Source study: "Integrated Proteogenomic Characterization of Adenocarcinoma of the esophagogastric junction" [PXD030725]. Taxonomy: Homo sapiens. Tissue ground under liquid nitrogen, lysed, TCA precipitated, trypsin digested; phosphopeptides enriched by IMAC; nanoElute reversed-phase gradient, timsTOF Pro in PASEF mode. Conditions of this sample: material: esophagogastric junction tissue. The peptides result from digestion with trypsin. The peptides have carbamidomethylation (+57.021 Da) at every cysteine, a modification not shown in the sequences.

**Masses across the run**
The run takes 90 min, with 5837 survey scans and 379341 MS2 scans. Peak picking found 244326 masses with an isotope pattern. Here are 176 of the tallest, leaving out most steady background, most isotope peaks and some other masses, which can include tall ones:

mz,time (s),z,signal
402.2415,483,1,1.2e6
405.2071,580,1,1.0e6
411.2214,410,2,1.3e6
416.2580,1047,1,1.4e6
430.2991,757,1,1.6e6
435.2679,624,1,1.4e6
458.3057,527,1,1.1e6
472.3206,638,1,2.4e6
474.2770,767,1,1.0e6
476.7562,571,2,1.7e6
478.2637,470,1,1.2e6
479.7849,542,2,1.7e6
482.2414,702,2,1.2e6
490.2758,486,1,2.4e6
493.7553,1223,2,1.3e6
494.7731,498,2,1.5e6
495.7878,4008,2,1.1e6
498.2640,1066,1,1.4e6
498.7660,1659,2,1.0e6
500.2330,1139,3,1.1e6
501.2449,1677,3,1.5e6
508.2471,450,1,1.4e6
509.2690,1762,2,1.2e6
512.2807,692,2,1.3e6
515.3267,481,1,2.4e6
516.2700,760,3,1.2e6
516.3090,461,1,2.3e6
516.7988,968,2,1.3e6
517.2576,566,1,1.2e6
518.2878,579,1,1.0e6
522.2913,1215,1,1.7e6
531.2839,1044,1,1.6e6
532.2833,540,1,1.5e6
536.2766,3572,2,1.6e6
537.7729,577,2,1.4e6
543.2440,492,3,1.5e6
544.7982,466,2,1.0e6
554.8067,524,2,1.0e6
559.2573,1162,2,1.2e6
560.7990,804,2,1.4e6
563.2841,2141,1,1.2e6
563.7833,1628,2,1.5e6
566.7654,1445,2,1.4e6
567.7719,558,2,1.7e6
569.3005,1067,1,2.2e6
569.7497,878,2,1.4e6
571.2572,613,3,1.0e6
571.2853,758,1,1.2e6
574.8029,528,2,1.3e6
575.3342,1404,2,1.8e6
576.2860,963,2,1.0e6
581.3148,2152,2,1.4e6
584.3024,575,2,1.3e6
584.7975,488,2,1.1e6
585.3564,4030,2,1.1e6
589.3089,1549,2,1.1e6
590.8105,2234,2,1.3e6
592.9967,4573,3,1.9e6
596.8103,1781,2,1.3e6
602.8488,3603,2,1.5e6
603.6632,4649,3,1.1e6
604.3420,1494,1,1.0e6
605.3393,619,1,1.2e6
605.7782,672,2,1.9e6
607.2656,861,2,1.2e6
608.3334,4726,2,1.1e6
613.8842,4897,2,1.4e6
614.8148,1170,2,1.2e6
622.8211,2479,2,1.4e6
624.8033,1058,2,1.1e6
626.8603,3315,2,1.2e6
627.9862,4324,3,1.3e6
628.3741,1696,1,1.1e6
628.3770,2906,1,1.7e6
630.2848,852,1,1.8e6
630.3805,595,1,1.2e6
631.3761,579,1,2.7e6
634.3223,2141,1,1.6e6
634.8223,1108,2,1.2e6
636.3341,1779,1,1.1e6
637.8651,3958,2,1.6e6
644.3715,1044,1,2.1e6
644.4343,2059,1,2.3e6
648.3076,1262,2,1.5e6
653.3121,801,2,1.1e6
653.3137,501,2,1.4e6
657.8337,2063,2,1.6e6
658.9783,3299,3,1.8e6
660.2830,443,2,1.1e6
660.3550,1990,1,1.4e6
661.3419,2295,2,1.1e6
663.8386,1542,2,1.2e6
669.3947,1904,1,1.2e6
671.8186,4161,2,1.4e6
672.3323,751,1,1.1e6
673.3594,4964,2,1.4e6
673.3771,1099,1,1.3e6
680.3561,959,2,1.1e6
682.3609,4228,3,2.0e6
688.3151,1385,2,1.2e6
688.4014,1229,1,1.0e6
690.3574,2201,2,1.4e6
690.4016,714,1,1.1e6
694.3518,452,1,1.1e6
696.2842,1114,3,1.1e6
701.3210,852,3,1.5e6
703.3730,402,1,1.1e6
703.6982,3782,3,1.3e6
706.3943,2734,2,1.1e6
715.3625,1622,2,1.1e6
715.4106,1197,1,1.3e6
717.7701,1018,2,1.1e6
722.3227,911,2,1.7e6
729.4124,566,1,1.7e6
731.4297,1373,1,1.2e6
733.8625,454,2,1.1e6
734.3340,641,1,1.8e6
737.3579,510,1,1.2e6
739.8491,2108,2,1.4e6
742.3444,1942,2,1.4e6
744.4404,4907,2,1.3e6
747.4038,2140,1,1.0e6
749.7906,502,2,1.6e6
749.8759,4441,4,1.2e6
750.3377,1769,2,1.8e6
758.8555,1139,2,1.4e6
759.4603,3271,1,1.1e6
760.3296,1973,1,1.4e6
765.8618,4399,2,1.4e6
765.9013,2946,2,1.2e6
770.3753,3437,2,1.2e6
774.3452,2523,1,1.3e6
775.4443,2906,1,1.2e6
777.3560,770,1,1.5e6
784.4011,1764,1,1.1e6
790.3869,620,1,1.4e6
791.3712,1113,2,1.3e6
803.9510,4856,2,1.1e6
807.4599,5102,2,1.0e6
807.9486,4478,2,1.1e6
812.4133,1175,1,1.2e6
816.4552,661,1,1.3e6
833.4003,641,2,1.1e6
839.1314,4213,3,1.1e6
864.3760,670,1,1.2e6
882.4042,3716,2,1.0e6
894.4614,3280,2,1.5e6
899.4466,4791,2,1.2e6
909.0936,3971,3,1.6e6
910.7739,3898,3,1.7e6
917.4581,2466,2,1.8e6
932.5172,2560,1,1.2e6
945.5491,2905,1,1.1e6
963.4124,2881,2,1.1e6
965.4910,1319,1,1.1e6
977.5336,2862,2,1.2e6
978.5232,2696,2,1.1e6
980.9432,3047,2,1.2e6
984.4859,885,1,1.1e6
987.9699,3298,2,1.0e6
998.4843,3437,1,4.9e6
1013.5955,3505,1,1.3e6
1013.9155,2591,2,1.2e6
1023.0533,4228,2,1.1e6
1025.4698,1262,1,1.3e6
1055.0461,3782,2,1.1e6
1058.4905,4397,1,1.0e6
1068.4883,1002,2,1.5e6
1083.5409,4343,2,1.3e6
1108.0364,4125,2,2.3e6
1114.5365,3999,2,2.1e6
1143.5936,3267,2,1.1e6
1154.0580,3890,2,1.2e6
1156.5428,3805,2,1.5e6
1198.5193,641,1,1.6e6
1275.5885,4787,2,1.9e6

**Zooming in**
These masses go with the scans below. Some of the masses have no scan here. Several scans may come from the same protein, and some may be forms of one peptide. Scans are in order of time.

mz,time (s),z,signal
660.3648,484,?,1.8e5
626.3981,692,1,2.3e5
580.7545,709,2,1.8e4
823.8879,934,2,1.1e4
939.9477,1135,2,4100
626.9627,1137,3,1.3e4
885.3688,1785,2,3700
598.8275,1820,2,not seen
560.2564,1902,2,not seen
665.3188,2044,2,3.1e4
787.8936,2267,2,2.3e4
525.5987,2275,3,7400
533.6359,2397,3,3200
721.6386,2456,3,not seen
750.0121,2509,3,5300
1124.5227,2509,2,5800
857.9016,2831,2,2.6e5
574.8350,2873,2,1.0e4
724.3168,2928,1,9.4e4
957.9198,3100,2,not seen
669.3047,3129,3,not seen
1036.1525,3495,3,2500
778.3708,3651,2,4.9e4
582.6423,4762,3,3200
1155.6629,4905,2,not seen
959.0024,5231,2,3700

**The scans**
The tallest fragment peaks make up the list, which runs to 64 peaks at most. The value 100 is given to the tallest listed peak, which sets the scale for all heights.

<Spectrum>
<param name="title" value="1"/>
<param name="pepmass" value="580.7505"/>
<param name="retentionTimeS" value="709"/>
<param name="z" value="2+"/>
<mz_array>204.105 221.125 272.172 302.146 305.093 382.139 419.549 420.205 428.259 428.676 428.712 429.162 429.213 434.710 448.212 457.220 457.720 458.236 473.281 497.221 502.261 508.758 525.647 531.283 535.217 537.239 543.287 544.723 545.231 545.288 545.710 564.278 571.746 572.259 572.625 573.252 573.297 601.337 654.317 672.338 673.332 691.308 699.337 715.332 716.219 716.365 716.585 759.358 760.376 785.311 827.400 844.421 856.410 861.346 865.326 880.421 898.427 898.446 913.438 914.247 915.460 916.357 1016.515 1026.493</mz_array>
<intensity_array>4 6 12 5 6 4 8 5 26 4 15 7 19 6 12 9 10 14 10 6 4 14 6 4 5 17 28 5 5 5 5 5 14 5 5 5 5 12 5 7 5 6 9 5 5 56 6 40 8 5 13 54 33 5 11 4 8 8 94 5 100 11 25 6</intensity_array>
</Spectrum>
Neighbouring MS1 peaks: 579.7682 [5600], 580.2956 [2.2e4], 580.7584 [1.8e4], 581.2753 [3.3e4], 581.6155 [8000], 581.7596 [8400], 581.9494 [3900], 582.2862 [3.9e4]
Interpretation: SCGPSEDGVPR, probability 0.99
Peak assignments:
mz,ion
913.438,y9
759.358,y7
856.410,y8
543.287,y5
428.259,y4
537.239,y10^2
428.712,y8^2
571.746,precursor-18^2
448.212,y9-18^2
272.172,y2
457.720,y9^2 M+1
457.220,y9^2
429.162,PSED internal
672.338,y6
305.093,b3
420.205,y8-17^2
654.317,y6-18

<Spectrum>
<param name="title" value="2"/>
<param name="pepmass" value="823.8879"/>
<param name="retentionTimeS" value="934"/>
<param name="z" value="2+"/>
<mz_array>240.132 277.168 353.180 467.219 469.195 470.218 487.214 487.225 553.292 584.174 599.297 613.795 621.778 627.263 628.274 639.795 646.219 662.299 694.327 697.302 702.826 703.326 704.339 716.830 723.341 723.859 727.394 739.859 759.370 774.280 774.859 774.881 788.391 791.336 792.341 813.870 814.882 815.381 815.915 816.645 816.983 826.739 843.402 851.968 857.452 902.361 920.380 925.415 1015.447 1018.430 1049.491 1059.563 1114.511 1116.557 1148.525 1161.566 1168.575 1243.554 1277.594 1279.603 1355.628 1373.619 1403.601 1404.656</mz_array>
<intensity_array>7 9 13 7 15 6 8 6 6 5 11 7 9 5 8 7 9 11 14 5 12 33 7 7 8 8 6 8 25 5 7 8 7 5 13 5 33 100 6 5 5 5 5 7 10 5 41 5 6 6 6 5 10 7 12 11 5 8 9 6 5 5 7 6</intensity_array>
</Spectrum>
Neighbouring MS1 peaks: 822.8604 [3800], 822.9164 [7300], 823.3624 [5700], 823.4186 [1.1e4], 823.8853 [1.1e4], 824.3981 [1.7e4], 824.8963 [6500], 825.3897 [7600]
Interpretation: ELQDLKEEEEEQK, probability 0.99
Peak assignments:
mz,ion
815.381,precursor-17^2
920.380,y7
814.882,precursor-18^2
759.370,y12^2
469.195,b4-17
694.327,y11-17^2
353.180,b3-18
702.826,y11^2
1161.566,y9
662.299,y5
599.297,b5
1114.511,b9
1243.554,b10
1404.656,y11
727.394,b6
902.361,y7-18
791.336,y6

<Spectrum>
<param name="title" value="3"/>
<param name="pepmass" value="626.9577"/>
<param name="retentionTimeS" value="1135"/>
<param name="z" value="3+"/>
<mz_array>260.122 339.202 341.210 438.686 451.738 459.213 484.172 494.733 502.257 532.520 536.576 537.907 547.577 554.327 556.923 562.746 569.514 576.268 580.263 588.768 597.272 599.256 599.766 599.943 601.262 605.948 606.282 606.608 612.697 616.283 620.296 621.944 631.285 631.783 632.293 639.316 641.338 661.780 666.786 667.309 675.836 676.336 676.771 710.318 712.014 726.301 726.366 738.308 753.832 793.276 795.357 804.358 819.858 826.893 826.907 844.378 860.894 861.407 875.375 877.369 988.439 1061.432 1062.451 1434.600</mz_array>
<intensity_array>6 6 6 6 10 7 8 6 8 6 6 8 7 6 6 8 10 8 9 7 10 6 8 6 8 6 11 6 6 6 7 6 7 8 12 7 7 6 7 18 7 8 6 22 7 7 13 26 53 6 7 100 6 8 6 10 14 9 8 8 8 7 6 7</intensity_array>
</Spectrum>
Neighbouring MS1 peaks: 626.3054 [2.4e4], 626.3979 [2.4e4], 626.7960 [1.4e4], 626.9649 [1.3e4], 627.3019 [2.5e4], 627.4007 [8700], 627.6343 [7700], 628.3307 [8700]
Interpretation: ASITSSASLWHHCEHR, probability 0.99
Peak assignments:
mz,ion
804.358,y13^2
753.832,y12^2
738.308,y5
710.318,y11^2
860.894,y14^2
875.375,y6
631.783,y9^2 M+1
795.357,y13-18^2
1061.432,y7
631.285,y9^2
536.576,y13^3

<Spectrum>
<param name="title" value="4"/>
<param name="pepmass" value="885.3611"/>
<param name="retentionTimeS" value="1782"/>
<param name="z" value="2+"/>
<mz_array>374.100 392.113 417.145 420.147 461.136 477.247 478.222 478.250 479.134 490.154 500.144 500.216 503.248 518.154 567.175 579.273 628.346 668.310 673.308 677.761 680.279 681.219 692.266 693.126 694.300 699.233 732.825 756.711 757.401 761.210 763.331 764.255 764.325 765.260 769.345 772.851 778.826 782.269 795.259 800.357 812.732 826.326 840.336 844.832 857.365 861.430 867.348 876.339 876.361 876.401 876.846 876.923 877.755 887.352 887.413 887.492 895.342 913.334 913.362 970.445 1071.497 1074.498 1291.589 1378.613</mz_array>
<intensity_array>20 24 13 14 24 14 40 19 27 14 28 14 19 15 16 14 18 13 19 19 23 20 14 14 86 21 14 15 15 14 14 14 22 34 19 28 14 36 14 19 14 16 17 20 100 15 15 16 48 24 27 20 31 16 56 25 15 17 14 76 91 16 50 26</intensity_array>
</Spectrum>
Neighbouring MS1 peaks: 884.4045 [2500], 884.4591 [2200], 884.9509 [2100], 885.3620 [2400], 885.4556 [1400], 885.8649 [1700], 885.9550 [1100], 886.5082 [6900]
Interpretation: EDM[+15.9949]SGYTIYDTSTDR, probability 0.99
Peak assignments:
mz,ion
857.365,y7
1071.497,y9
694.300,y6
970.445,y8
1291.589,y11
876.361,precursor-18^2
478.222,y4
782.269,b7-18
876.846,precursor-17^2
1378.613,y12
392.113,b3
461.136,b4-18
699.233,b6
681.219,b6-18
374.100,b3-18
840.336,y7-17
518.154,b5-18
913.362,b8
579.273,y5
763.331,y13^2

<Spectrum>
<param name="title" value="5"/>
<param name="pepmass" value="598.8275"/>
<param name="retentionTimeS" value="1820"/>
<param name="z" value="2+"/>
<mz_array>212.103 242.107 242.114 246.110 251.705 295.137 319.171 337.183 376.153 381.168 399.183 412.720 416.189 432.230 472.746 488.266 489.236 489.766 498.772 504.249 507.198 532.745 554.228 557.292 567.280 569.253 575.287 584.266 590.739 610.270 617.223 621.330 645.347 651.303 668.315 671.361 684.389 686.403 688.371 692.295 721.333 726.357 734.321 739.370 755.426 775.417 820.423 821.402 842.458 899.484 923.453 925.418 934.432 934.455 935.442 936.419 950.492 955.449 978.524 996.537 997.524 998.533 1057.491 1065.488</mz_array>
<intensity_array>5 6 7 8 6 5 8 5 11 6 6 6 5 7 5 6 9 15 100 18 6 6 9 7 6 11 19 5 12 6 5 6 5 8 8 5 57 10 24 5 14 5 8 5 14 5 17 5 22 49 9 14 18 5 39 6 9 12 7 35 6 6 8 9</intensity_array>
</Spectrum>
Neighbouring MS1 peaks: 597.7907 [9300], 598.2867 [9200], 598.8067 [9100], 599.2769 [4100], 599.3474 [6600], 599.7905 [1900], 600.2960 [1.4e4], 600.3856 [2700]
Interpretation: SLPGSAPPLTEK, probability 0.90
Peak assignments:
mz,ion
498.772,y10^2
684.389,y6
899.484,y9
996.537,y10
842.458,y8
489.766,y10-18^2
755.426,y7
242.114,PGS internal
978.524,y10-18
337.183,b4-18
Likely also present: M[+15.9949]IDMLAANSGR, 2+, precursor 597.78. Ions: y3 319.171, b3 376.153, y5 504.249, y6 575.287, y7 688.371

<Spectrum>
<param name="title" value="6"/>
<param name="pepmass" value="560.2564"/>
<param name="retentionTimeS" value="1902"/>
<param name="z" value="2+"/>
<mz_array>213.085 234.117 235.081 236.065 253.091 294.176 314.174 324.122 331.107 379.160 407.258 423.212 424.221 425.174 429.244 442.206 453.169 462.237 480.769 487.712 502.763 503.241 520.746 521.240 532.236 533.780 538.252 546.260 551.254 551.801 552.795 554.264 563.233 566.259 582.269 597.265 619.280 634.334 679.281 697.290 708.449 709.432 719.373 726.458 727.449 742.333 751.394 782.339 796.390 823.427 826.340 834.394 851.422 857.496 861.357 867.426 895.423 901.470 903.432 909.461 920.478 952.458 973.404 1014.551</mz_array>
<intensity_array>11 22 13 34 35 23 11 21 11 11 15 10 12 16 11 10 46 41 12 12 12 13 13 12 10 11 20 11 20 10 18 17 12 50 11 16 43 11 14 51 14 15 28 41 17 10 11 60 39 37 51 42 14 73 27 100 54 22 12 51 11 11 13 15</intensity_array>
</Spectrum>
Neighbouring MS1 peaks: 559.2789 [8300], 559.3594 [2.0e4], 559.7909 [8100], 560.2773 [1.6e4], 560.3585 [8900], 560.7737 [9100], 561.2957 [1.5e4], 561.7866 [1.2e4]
Interpretation: DHAELMEFK, probability 0.99
Peak assignments:
mz,ion
867.426,y7
697.290,b6
826.340,b7
566.259,b5
453.169,b4
796.390,y6
253.091,b2
294.176,y2
551.254,precursor-18^2
554.264,y4
425.174,a4
679.281,b6-18
235.081,b2-18
973.404,b8
521.240,LMEF internal

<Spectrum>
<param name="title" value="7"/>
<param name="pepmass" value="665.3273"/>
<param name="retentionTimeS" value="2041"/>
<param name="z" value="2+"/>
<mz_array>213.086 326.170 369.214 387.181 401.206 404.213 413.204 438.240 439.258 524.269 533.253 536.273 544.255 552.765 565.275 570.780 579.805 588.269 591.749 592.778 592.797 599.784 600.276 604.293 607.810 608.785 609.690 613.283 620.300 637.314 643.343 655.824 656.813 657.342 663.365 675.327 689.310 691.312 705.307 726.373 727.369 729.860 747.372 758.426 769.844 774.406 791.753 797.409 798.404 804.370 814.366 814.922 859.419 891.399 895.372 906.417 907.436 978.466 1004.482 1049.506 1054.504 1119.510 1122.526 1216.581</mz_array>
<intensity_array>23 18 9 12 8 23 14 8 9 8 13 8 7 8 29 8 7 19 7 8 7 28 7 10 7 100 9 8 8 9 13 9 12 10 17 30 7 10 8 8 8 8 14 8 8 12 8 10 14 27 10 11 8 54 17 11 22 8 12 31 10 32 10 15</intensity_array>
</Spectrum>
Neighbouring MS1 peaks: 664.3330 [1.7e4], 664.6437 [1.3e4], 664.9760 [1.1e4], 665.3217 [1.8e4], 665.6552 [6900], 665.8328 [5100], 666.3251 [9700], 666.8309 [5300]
Interpretation: LPDLSEAAEQEK, probability 0.99
Peak assignments:
mz,ion
608.785,y11^2
891.399,y8
1119.510,y10
675.327,y6
599.784,y11-18^2
804.370,y7
213.086,PD internal
404.213,y3
326.170,b3
1216.581,y11
413.204,PDLS internal
533.253,y4
1004.482,y9
387.181,y3-17
656.813,precursor-17^2
604.293,y5
1054.504,b10
797.409,b8
439.258,b4
637.314,b6-18
613.283,PDLSEA internal
726.373,b7
600.276,y11-17^2

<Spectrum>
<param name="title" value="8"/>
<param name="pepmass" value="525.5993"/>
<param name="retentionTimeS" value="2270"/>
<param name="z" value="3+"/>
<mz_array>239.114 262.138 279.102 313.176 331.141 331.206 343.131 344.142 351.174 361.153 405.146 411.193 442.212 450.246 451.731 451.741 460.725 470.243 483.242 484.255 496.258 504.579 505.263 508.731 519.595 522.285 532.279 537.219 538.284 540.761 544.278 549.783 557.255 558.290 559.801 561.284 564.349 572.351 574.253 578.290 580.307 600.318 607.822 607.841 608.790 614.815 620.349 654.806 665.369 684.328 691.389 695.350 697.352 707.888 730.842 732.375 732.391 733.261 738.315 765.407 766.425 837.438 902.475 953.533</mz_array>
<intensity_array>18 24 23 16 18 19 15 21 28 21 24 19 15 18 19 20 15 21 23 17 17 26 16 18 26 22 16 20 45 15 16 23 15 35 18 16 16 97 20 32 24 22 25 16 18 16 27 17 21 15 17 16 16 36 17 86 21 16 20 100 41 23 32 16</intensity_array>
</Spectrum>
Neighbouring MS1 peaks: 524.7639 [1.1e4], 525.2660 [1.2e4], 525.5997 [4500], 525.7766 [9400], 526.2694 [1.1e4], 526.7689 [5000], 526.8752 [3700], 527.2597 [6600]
Interpretation: CSLVNVHGAVLYDK, probability 0.99
Peak assignments:
mz,ion
765.407,y7
538.284,y4
707.888,y13^2
558.290,y10^2
902.475,y8
351.174,NVH internal
519.595,precursor-18^3
607.822,y11^2
262.138,y2
549.783,y10-17^2
361.153,b3
574.253,b5
451.741,y8^2
450.246,VNVH internal
442.212,b4-18
460.725,b9-18^2

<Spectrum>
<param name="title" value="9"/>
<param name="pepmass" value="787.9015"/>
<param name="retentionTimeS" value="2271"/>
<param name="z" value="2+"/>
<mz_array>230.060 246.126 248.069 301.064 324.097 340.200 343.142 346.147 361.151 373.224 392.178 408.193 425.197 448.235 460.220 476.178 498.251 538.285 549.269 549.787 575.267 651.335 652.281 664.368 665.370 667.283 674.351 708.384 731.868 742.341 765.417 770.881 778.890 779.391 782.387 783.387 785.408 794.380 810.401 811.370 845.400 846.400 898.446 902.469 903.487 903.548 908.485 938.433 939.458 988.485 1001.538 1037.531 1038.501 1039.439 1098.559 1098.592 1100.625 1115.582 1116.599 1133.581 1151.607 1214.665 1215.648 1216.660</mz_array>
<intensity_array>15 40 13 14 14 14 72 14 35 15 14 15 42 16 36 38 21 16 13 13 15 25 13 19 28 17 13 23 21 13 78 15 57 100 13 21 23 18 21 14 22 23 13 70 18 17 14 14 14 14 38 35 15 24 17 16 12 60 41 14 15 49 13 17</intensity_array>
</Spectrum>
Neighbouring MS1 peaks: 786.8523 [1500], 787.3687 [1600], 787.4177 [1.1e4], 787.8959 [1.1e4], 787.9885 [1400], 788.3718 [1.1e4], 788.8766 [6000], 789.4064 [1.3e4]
The same neutral mass as scan 8, in a different charge state and at about the same time. Recurring here: that scan's b3, y4, y7 and y8.
Interpretation: CSLVNVHGAVLYDK, probability 0.99
Peak assignments:
mz,ion
779.391,precursor-17^2
765.417,y7
343.142,b3-18
902.469,y8
1115.582,y10
778.890,precursor-18^2
1214.665,y11
425.197,y3
1001.538,y9
460.220,b4
361.151,b3
1037.531,b10
708.384,y6
810.401,b7
664.368,y12^2
1098.559,y10-17
538.285,y4
230.060,b2-18
938.433,b9
392.178,LYD internal
1133.581,b11-17
248.069,b2
549.787,y10-17^2

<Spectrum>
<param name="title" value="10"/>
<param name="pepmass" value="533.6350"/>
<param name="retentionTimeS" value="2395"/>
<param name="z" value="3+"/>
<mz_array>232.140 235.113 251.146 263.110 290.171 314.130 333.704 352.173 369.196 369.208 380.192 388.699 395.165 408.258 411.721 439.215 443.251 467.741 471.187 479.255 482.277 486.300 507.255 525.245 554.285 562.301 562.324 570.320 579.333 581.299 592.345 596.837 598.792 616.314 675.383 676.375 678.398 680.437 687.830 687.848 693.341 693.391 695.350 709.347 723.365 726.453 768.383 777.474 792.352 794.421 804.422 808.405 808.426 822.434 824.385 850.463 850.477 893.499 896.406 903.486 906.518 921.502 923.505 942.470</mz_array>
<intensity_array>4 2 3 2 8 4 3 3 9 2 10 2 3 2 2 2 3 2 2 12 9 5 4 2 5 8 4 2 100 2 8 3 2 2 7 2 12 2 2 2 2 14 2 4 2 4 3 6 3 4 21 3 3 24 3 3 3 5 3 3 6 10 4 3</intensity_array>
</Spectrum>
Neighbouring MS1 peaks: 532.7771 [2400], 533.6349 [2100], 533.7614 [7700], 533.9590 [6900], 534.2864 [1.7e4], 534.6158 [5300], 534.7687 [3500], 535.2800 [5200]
Interpretation: LHEVLTEVVPIHGR, probability 0.99
Peak assignments:
mz,ion
579.333,y5
822.434,b7
804.422,b7-18
693.391,b6
479.255,b4
678.398,y6
921.502,b8
380.192,b3
482.277,y4
369.196,y3
562.301,y5-17
290.171,y5^2
592.345,b5
675.383,b6-18
906.518,y8
777.474,y7
232.140,y2
251.146,b2
352.173,y3-17
903.486,b8-18
443.251,EVLT internal
411.721,b7^2

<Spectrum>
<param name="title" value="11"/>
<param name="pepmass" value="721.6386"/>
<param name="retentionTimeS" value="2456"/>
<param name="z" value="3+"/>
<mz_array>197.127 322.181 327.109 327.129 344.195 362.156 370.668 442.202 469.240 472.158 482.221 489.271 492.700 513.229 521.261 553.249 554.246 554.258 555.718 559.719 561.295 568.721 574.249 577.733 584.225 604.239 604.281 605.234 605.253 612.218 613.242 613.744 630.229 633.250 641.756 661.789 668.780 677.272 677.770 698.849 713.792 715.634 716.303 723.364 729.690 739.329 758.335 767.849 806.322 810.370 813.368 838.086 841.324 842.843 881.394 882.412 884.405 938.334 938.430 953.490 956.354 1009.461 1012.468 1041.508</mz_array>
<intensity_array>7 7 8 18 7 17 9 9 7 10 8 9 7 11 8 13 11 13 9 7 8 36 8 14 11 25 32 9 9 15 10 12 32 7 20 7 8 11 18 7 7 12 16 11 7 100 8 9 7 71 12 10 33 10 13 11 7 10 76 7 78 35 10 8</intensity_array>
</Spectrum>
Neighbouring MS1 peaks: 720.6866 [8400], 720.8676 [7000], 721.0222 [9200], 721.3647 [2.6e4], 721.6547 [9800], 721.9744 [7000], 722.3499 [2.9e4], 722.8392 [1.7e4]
Interpretation: AHSSCSPGGDPTAGAAWACFR, probability 0.99
Peak assignments:
mz,ion
739.329,y5
956.354,b10
938.430,y8
810.370,y6
568.721,b12-18^2
1009.461,y9
841.324,b9
604.281,y11^2
630.229,b6
604.239,b13-18^2
641.756,b14^2
327.129,PGGD internal
612.218,b6-18
577.733,b12^2
881.394,y7
553.249,y4
613.744,b13^2 M+1
715.634,precursor-18^3
677.272,b15^2
613.242,b13^2
938.334,b10-18
472.158,HSSC internal
482.221,y3
758.335,y15-18^2
322.181,y2
661.789,y12^2
469.240,PTAGAA internal

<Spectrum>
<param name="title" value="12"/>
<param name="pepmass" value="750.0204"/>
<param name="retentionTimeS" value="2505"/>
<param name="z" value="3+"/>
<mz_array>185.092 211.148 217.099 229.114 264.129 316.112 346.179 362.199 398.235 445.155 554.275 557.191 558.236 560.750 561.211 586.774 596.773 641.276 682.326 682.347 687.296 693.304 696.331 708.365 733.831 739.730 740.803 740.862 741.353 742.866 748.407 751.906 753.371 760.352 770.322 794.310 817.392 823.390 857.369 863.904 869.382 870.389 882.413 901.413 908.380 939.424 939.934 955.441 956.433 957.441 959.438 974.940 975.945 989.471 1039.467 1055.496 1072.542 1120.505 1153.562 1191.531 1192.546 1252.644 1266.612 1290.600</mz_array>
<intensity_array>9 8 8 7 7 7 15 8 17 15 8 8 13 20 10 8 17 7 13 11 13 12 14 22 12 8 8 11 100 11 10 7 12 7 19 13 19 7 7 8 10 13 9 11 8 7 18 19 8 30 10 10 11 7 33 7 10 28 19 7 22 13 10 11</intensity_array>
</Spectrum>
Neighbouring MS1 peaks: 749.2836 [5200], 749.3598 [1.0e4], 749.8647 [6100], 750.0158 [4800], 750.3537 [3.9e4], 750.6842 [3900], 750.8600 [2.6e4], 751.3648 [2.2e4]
Interpretation: AVEADEELTVAYGYDHSPPGK, probability 0.99
Peak assignments:
mz,ion
1039.467,y19^2
957.441,y9
1120.505,y10
560.750,y10^2
817.392,y15^2
398.235,y4
445.155,EADE internal
696.331,y13^2
1290.600,y12
974.940,y18^2
882.413,y8-18
1191.531,y11
316.112,EAD internal
857.369,b8
939.424,y17^2
Likely also present: M[+15.9949]VVVVSDDYLQSK, 2+, precursor 749.86. Ions: b3 346.179, y3 362.199, y6 753.371, y10 1153.562

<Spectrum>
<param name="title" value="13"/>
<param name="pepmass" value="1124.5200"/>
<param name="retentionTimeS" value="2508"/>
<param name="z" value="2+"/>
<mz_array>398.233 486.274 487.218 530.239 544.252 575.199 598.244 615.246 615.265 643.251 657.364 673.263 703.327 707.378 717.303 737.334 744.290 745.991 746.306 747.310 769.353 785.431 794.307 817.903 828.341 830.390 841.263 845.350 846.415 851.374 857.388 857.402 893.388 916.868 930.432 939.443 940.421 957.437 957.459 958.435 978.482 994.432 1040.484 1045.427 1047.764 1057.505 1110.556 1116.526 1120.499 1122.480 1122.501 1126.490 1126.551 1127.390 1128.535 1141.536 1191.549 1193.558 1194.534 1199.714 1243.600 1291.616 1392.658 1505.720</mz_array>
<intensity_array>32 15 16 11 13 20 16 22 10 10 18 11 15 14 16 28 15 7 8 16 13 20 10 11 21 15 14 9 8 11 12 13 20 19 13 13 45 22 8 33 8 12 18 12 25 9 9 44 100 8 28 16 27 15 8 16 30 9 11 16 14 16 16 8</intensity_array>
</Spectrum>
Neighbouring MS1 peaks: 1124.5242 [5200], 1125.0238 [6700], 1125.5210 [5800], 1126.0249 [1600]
The same neutral mass as scan 12, in a different charge state and at about the same time. Shared peaks include scan 12's b8, y4, y9, y10, y11 and y17^2.
Interpretation: AVEADEELTVAYGYDHSPPGK, probability 0.90
Peak assignments:
mz,ion
1120.499,y10
940.421,b9-18
958.435,b9
398.233,y4
1191.549,y11
957.437,y9
1291.616,b12
744.290,b7
939.443,y17^2
930.432,y17-18^2
857.388,b8
615.265,b6
1057.505,b10
1128.535,b11

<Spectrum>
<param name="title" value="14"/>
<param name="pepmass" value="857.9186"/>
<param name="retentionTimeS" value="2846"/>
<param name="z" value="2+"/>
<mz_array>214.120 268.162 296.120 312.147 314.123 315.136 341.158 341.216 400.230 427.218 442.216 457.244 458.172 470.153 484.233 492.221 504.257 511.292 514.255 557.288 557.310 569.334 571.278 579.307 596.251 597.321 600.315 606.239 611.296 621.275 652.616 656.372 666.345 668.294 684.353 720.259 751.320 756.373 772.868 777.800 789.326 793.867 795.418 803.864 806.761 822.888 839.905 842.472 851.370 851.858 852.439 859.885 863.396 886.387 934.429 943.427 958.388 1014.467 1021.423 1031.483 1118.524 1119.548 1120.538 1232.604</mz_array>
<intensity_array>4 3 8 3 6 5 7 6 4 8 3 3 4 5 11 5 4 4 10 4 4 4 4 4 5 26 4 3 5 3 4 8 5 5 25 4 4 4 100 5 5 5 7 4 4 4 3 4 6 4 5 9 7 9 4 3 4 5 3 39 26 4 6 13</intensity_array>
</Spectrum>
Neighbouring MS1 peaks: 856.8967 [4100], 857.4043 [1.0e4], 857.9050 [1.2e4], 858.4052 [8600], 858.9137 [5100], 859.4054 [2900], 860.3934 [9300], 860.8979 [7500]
Interpretation: GLPSELSPAIEEEESK, probability 0.99
Peak assignments:
mz,ion
772.868,y14^2
1031.483,y9
597.321,b6
1118.524,y10
684.353,b7
484.233,b5
427.218,LPSE internal
863.396,y7
492.221,y4
666.345,b7-18
852.439,b9
1014.467,y9-17
611.296,PSELSP internal
934.429,y8
579.307,b6-18
268.162,b3
621.275,y5

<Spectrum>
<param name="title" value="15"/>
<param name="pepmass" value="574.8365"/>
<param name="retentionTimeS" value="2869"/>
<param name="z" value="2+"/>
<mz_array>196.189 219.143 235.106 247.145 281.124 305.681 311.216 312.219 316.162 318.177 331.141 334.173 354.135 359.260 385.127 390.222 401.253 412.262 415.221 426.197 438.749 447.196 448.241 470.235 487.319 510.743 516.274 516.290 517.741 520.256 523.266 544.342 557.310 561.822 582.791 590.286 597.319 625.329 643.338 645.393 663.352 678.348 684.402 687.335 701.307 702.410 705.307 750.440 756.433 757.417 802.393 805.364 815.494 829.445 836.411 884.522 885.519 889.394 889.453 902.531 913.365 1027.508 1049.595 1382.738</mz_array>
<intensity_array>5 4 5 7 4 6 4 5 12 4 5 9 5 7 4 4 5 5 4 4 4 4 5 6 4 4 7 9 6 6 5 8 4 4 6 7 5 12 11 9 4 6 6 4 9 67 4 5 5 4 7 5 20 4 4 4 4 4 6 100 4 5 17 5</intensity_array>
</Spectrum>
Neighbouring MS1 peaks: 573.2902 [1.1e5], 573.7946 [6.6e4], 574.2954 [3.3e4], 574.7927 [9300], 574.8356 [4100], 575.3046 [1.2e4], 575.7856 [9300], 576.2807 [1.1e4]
Interpretation: VFSNINIITK, probability 0.60; or VFSINNIITK, probability 0.25
These differ by one swap of neighbours.
Peak assignments, taking the likeliest candidate:
mz,ion
902.531,y8
815.494,y7
1049.595,y9
316.162,b3-18
516.290,y9-18^2
334.173,b3
247.145,b2
885.519,y8-17
884.522,y8-18

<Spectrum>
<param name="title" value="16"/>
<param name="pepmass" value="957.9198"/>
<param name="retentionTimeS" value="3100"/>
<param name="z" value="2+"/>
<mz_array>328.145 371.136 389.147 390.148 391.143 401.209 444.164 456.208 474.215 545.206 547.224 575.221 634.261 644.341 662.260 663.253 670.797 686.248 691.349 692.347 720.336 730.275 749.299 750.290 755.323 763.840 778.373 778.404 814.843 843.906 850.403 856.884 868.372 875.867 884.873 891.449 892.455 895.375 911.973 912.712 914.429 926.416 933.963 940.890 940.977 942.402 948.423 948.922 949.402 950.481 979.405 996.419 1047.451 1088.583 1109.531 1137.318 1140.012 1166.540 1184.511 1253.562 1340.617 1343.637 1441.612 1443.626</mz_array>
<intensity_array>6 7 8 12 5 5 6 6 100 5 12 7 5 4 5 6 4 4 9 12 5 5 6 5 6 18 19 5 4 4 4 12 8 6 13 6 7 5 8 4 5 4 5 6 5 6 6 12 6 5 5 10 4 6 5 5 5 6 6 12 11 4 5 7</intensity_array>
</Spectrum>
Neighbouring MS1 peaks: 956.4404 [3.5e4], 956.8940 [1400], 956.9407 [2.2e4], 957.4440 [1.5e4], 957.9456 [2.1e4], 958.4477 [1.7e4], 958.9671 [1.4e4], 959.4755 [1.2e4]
Interpretation: DSWWSSGLQHEQPTEQ, probability 0.99
Peak assignments:
mz,ion
474.215,y4
763.840,y13^2
884.873,b15^2
948.922,precursor-18^2
1253.562,y11
856.884,y14^2
1340.617,y12
996.419,y8
868.372,y7
389.147,b3
371.136,b3-18
575.221,b4
456.208,y4-18
1166.540,y10
755.323,y13-17^2
1184.511,b10
749.299,b6
875.867,b15-18^2
949.402,precursor-17^2
634.261,a5
979.405,y8-17
662.260,b5
1109.531,y9
1441.612,b12
670.797,y12^2
1047.451,b9

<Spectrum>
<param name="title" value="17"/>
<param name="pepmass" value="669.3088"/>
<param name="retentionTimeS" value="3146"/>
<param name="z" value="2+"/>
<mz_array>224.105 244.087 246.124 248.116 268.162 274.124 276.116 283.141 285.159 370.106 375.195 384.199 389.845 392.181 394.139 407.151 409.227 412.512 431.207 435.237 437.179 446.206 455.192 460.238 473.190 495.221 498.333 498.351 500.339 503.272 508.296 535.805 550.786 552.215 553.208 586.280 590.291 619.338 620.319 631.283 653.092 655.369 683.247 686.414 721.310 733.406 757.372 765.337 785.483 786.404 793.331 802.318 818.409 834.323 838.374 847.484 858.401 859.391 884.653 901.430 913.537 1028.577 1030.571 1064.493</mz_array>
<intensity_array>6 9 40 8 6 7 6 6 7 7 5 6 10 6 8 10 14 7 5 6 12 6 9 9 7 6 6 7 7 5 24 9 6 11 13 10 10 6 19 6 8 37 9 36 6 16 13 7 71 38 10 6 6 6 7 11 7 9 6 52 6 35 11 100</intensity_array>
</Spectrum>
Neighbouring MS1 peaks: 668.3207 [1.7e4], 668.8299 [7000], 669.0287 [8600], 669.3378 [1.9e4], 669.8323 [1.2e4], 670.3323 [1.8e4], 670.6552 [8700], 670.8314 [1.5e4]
Interpretation: CIYDMFVHPR, probability 0.99
Peak assignments:
mz,ion
1064.493,y8
901.430,y7
246.124,a2
786.404,y6
655.369,y5
508.296,y4
409.227,y3
437.179,b3
552.215,b4
683.247,b5
394.139,DMF internal
274.124,b2
384.199,FVH internal
392.181,IYD internal

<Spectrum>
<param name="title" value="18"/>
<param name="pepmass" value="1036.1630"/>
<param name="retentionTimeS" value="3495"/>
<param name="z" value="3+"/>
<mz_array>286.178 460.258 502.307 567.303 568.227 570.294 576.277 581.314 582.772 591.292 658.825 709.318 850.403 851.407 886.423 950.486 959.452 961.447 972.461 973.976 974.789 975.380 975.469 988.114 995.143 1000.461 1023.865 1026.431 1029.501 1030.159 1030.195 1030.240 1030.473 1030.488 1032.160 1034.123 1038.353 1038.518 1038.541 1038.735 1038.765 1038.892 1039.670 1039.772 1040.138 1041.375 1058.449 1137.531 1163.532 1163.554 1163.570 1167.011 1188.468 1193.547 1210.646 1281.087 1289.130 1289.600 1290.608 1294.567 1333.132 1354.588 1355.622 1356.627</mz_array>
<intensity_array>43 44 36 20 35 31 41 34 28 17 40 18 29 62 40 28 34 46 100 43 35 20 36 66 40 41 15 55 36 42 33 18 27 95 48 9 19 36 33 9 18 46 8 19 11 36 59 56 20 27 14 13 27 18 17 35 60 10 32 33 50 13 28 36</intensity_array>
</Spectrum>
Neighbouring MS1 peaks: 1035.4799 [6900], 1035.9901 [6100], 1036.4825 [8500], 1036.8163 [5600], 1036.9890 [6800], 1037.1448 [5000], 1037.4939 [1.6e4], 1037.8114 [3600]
Interpretation: LATLMSTEEGRPHFELMPGNSVYHFDK, probability 0.90
Peak assignments:
mz,ion
972.461,b17^2
1030.488,precursor-17^3
286.178,b3
1030.159,precursor-18^3
1281.087,b23^2
959.452,y16^2
1294.567,y11
850.403,b15^2
1163.554,y10
709.318,y5
1354.588,y23^2

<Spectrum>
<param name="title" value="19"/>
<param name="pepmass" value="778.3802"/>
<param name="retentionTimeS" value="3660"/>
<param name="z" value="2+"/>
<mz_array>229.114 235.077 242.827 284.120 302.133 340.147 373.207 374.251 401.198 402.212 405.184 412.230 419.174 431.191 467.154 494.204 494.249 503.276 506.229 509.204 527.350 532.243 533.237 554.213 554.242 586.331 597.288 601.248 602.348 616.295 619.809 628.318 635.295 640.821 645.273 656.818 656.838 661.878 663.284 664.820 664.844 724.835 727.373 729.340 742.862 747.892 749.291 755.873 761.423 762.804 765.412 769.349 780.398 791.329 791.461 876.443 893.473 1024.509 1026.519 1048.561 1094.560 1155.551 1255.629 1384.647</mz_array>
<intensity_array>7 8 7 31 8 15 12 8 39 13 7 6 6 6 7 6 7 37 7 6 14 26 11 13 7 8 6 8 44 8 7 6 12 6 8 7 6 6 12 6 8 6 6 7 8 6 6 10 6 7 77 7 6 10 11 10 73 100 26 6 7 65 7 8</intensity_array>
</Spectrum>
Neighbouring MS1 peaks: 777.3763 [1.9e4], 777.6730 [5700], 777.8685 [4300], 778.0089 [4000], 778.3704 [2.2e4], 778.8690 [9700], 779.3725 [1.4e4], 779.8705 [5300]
Interpretation: ATEVMMQYVENLK, probability 0.99
Peak assignments:
mz,ion
1024.509,y8
765.412,y6
893.473,y7
1155.551,y9
602.348,y5
401.198,b4
503.276,y4
284.120,b3-18
532.243,b5
373.207,a4
663.284,b6
791.329,b7
876.443,y7-17
645.273,b6-18
742.862,y12^2
302.133,b3

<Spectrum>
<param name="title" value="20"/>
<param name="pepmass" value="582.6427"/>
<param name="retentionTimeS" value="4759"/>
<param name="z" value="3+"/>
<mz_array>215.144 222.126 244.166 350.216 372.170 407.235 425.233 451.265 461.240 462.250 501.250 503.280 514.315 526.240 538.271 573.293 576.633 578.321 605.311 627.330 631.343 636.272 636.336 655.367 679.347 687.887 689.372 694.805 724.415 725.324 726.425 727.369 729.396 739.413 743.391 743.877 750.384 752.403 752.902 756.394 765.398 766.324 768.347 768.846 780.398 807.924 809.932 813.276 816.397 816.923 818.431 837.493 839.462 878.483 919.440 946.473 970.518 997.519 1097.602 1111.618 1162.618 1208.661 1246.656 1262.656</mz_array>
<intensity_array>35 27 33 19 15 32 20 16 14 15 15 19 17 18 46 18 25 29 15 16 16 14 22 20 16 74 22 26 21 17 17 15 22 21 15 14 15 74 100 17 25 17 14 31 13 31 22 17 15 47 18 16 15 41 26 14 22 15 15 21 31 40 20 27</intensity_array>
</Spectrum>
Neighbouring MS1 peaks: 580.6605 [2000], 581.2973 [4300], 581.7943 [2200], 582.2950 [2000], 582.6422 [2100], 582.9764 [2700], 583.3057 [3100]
Interpretation: LEELVHFLQVMYPK, probability 0.99
Peak assignments:
mz,ion
752.902,y12^2 M+1
752.403,y12^2
687.887,y11^2
816.923,y13^2
538.271,y4
878.483,y7
1208.661,b10
244.166,y2
407.235,y3
807.924,y13-18^2
1162.618,y9
765.398,y6
576.633,precursor-18^3
573.293,y9-17^2
631.343,y10^2
743.391,b12-17^2
372.170,b3

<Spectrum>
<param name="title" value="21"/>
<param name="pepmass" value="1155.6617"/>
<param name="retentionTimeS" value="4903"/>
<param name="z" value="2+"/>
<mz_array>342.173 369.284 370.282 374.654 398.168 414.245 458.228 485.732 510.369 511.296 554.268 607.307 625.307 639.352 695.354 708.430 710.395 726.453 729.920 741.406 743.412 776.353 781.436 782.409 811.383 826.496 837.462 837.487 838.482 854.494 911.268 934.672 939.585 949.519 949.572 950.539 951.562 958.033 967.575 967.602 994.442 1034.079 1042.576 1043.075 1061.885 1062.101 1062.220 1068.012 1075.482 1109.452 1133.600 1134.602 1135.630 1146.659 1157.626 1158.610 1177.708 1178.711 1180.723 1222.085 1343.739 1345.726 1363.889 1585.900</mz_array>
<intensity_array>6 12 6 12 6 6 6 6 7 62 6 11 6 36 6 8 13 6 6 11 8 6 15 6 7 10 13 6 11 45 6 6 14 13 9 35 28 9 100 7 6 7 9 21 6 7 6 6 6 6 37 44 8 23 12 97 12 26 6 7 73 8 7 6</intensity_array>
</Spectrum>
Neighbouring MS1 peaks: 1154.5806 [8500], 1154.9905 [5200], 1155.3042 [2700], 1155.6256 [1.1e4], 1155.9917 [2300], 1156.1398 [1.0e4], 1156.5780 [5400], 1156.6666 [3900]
Interpretation: LLGLLTNELPLPSPAAAGAPPAAR, probability 0.99
Peak assignments:
mz,ion
967.575,b9
1343.739,y15
511.296,y5
854.494,b8
1134.602,y13 M+1
1133.600,y13
639.352,y7
950.539,b9-17
1146.659,precursor-18^2
1043.075,y22^2 M+1
781.436,y9
939.585,a9
949.519,y11
837.462,b8-17
710.395,y8
1177.708,b11
826.496,a8
1042.576,y22^2
949.572,b9-18
708.430,b7-17
510.369,b5
1034.079,y22-17^2
414.245,y4

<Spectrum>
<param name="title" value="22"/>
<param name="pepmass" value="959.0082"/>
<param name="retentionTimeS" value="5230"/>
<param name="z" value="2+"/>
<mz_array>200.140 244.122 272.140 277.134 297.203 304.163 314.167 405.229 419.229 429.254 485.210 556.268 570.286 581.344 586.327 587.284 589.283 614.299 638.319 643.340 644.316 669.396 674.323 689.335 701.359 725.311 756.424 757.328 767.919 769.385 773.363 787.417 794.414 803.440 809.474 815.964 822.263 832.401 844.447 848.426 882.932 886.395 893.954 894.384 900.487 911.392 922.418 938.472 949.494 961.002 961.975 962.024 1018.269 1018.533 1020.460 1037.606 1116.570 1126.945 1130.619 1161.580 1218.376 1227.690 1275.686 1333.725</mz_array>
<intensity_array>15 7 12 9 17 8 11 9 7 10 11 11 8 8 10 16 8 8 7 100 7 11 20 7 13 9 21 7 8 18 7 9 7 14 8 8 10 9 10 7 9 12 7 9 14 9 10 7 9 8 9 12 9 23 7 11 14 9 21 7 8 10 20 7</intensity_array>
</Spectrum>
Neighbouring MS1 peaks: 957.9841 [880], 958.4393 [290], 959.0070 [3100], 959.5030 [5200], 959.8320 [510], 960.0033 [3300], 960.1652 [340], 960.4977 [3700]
Interpretation: DVVLCSLLNFLPEGVNK, probability 0.90
Peak assignments:
mz,ion
643.340,y6
1130.619,y10
756.424,y7
674.323,b6
769.385,b7-18
587.284,b5
900.487,b8
314.167,b3
1161.580,b10

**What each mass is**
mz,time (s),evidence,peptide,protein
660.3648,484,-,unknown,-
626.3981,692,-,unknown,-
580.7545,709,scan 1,SCGPSEDGVPR,IRAG1
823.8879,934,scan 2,ELQDLKEEEEEQK,IRAG1
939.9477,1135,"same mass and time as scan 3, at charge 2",ASITSSASLWHHCEHR,IRAG1
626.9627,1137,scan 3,ASITSSASLWHHCEHR,IRAG1
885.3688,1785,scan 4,EDM[+15.9949]SGYTIYDTSTDR,ISG20
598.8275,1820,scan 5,SLPGSAPPLTEK,IRAG1
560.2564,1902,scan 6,DHAELMEFK,IRAG1
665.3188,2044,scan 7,LPDLSEAAEQEK,IRAG1
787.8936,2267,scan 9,CSLVNVHGAVLYDK,ISG20
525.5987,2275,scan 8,CSLVNVHGAVLYDK,ISG20
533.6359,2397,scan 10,LHEVLTEVVPIHGR,TENT5C
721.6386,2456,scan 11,AHSSCSPGGDPTAGAAWACFR,IBA57
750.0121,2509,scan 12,AVEADEELTVAYGYDHSPPGK,SETD7
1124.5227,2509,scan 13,AVEADEELTVAYGYDHSPPGK,SETD7
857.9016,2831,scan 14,GLPSELSPAIEEEESK,IRAG1
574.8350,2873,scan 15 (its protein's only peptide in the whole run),VFSNINIITK (uncertain),"ANKEF1, if the peptide is right (rests on one peptide)"
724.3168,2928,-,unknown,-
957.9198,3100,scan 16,DSWWSSGLQHEQPTEQ,IRAG1
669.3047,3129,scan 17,CIYDMFVHPR,SETD7
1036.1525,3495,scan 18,LATLMSTEEGRPHFELMPGNSVYHFDK,SETD7
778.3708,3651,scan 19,ATEVMMQYVENLK,IRAG1
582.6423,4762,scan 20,LEELVHFLQVMYPK,IRAG1
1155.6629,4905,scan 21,LLGLLTNELPLPSPAAAGAPPAAR,IBA57
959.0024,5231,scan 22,DVVLCSLLNFLPEGVNK,TENT5C

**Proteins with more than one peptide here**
- Scans 1, 2, 3, 5, 6, 7, 14, 16, 19 and 20: 10 peptides of Inositol 1,4,5-triphosphate receptor associated 1 (IRAG1, Q9Y6F6). These scans cover residues 463-490, 512-523, 570-585, 624-636, 642-650, 660-670, 789-801, 826-839 and 889-904 of its 904 residues.
- Scans 4, 8 and 9: 2 peptides of Interferon-stimulated gene 20 kDa protein (ISG20, Q96AZ6). These scans cover residues 28-41 and 100-114 of its 181 residues.
- Scans 10 and 22: 2 peptides of Terminal nucleotidyltransferase 5C (TENT5C, Q5VWP2). These scans cover residues 25-38 and 110-126 of its 391 residues.
- Scans 11 and 21: 2 peptides of Iron-sulfur cluster assembly factor IBA57, mitochondrial (IBA57, Q5T440). These scans cover residues 32-52 and 70-93 of its 356 residues.
- Scans 12, 13, 17 and 18: 3 peptides of Histone-lysine N-methyltransferase SETD7 (SETD7, Q8WTS6). These scans cover residues 169-195, 303-312 and 324-344 of its 366 residues.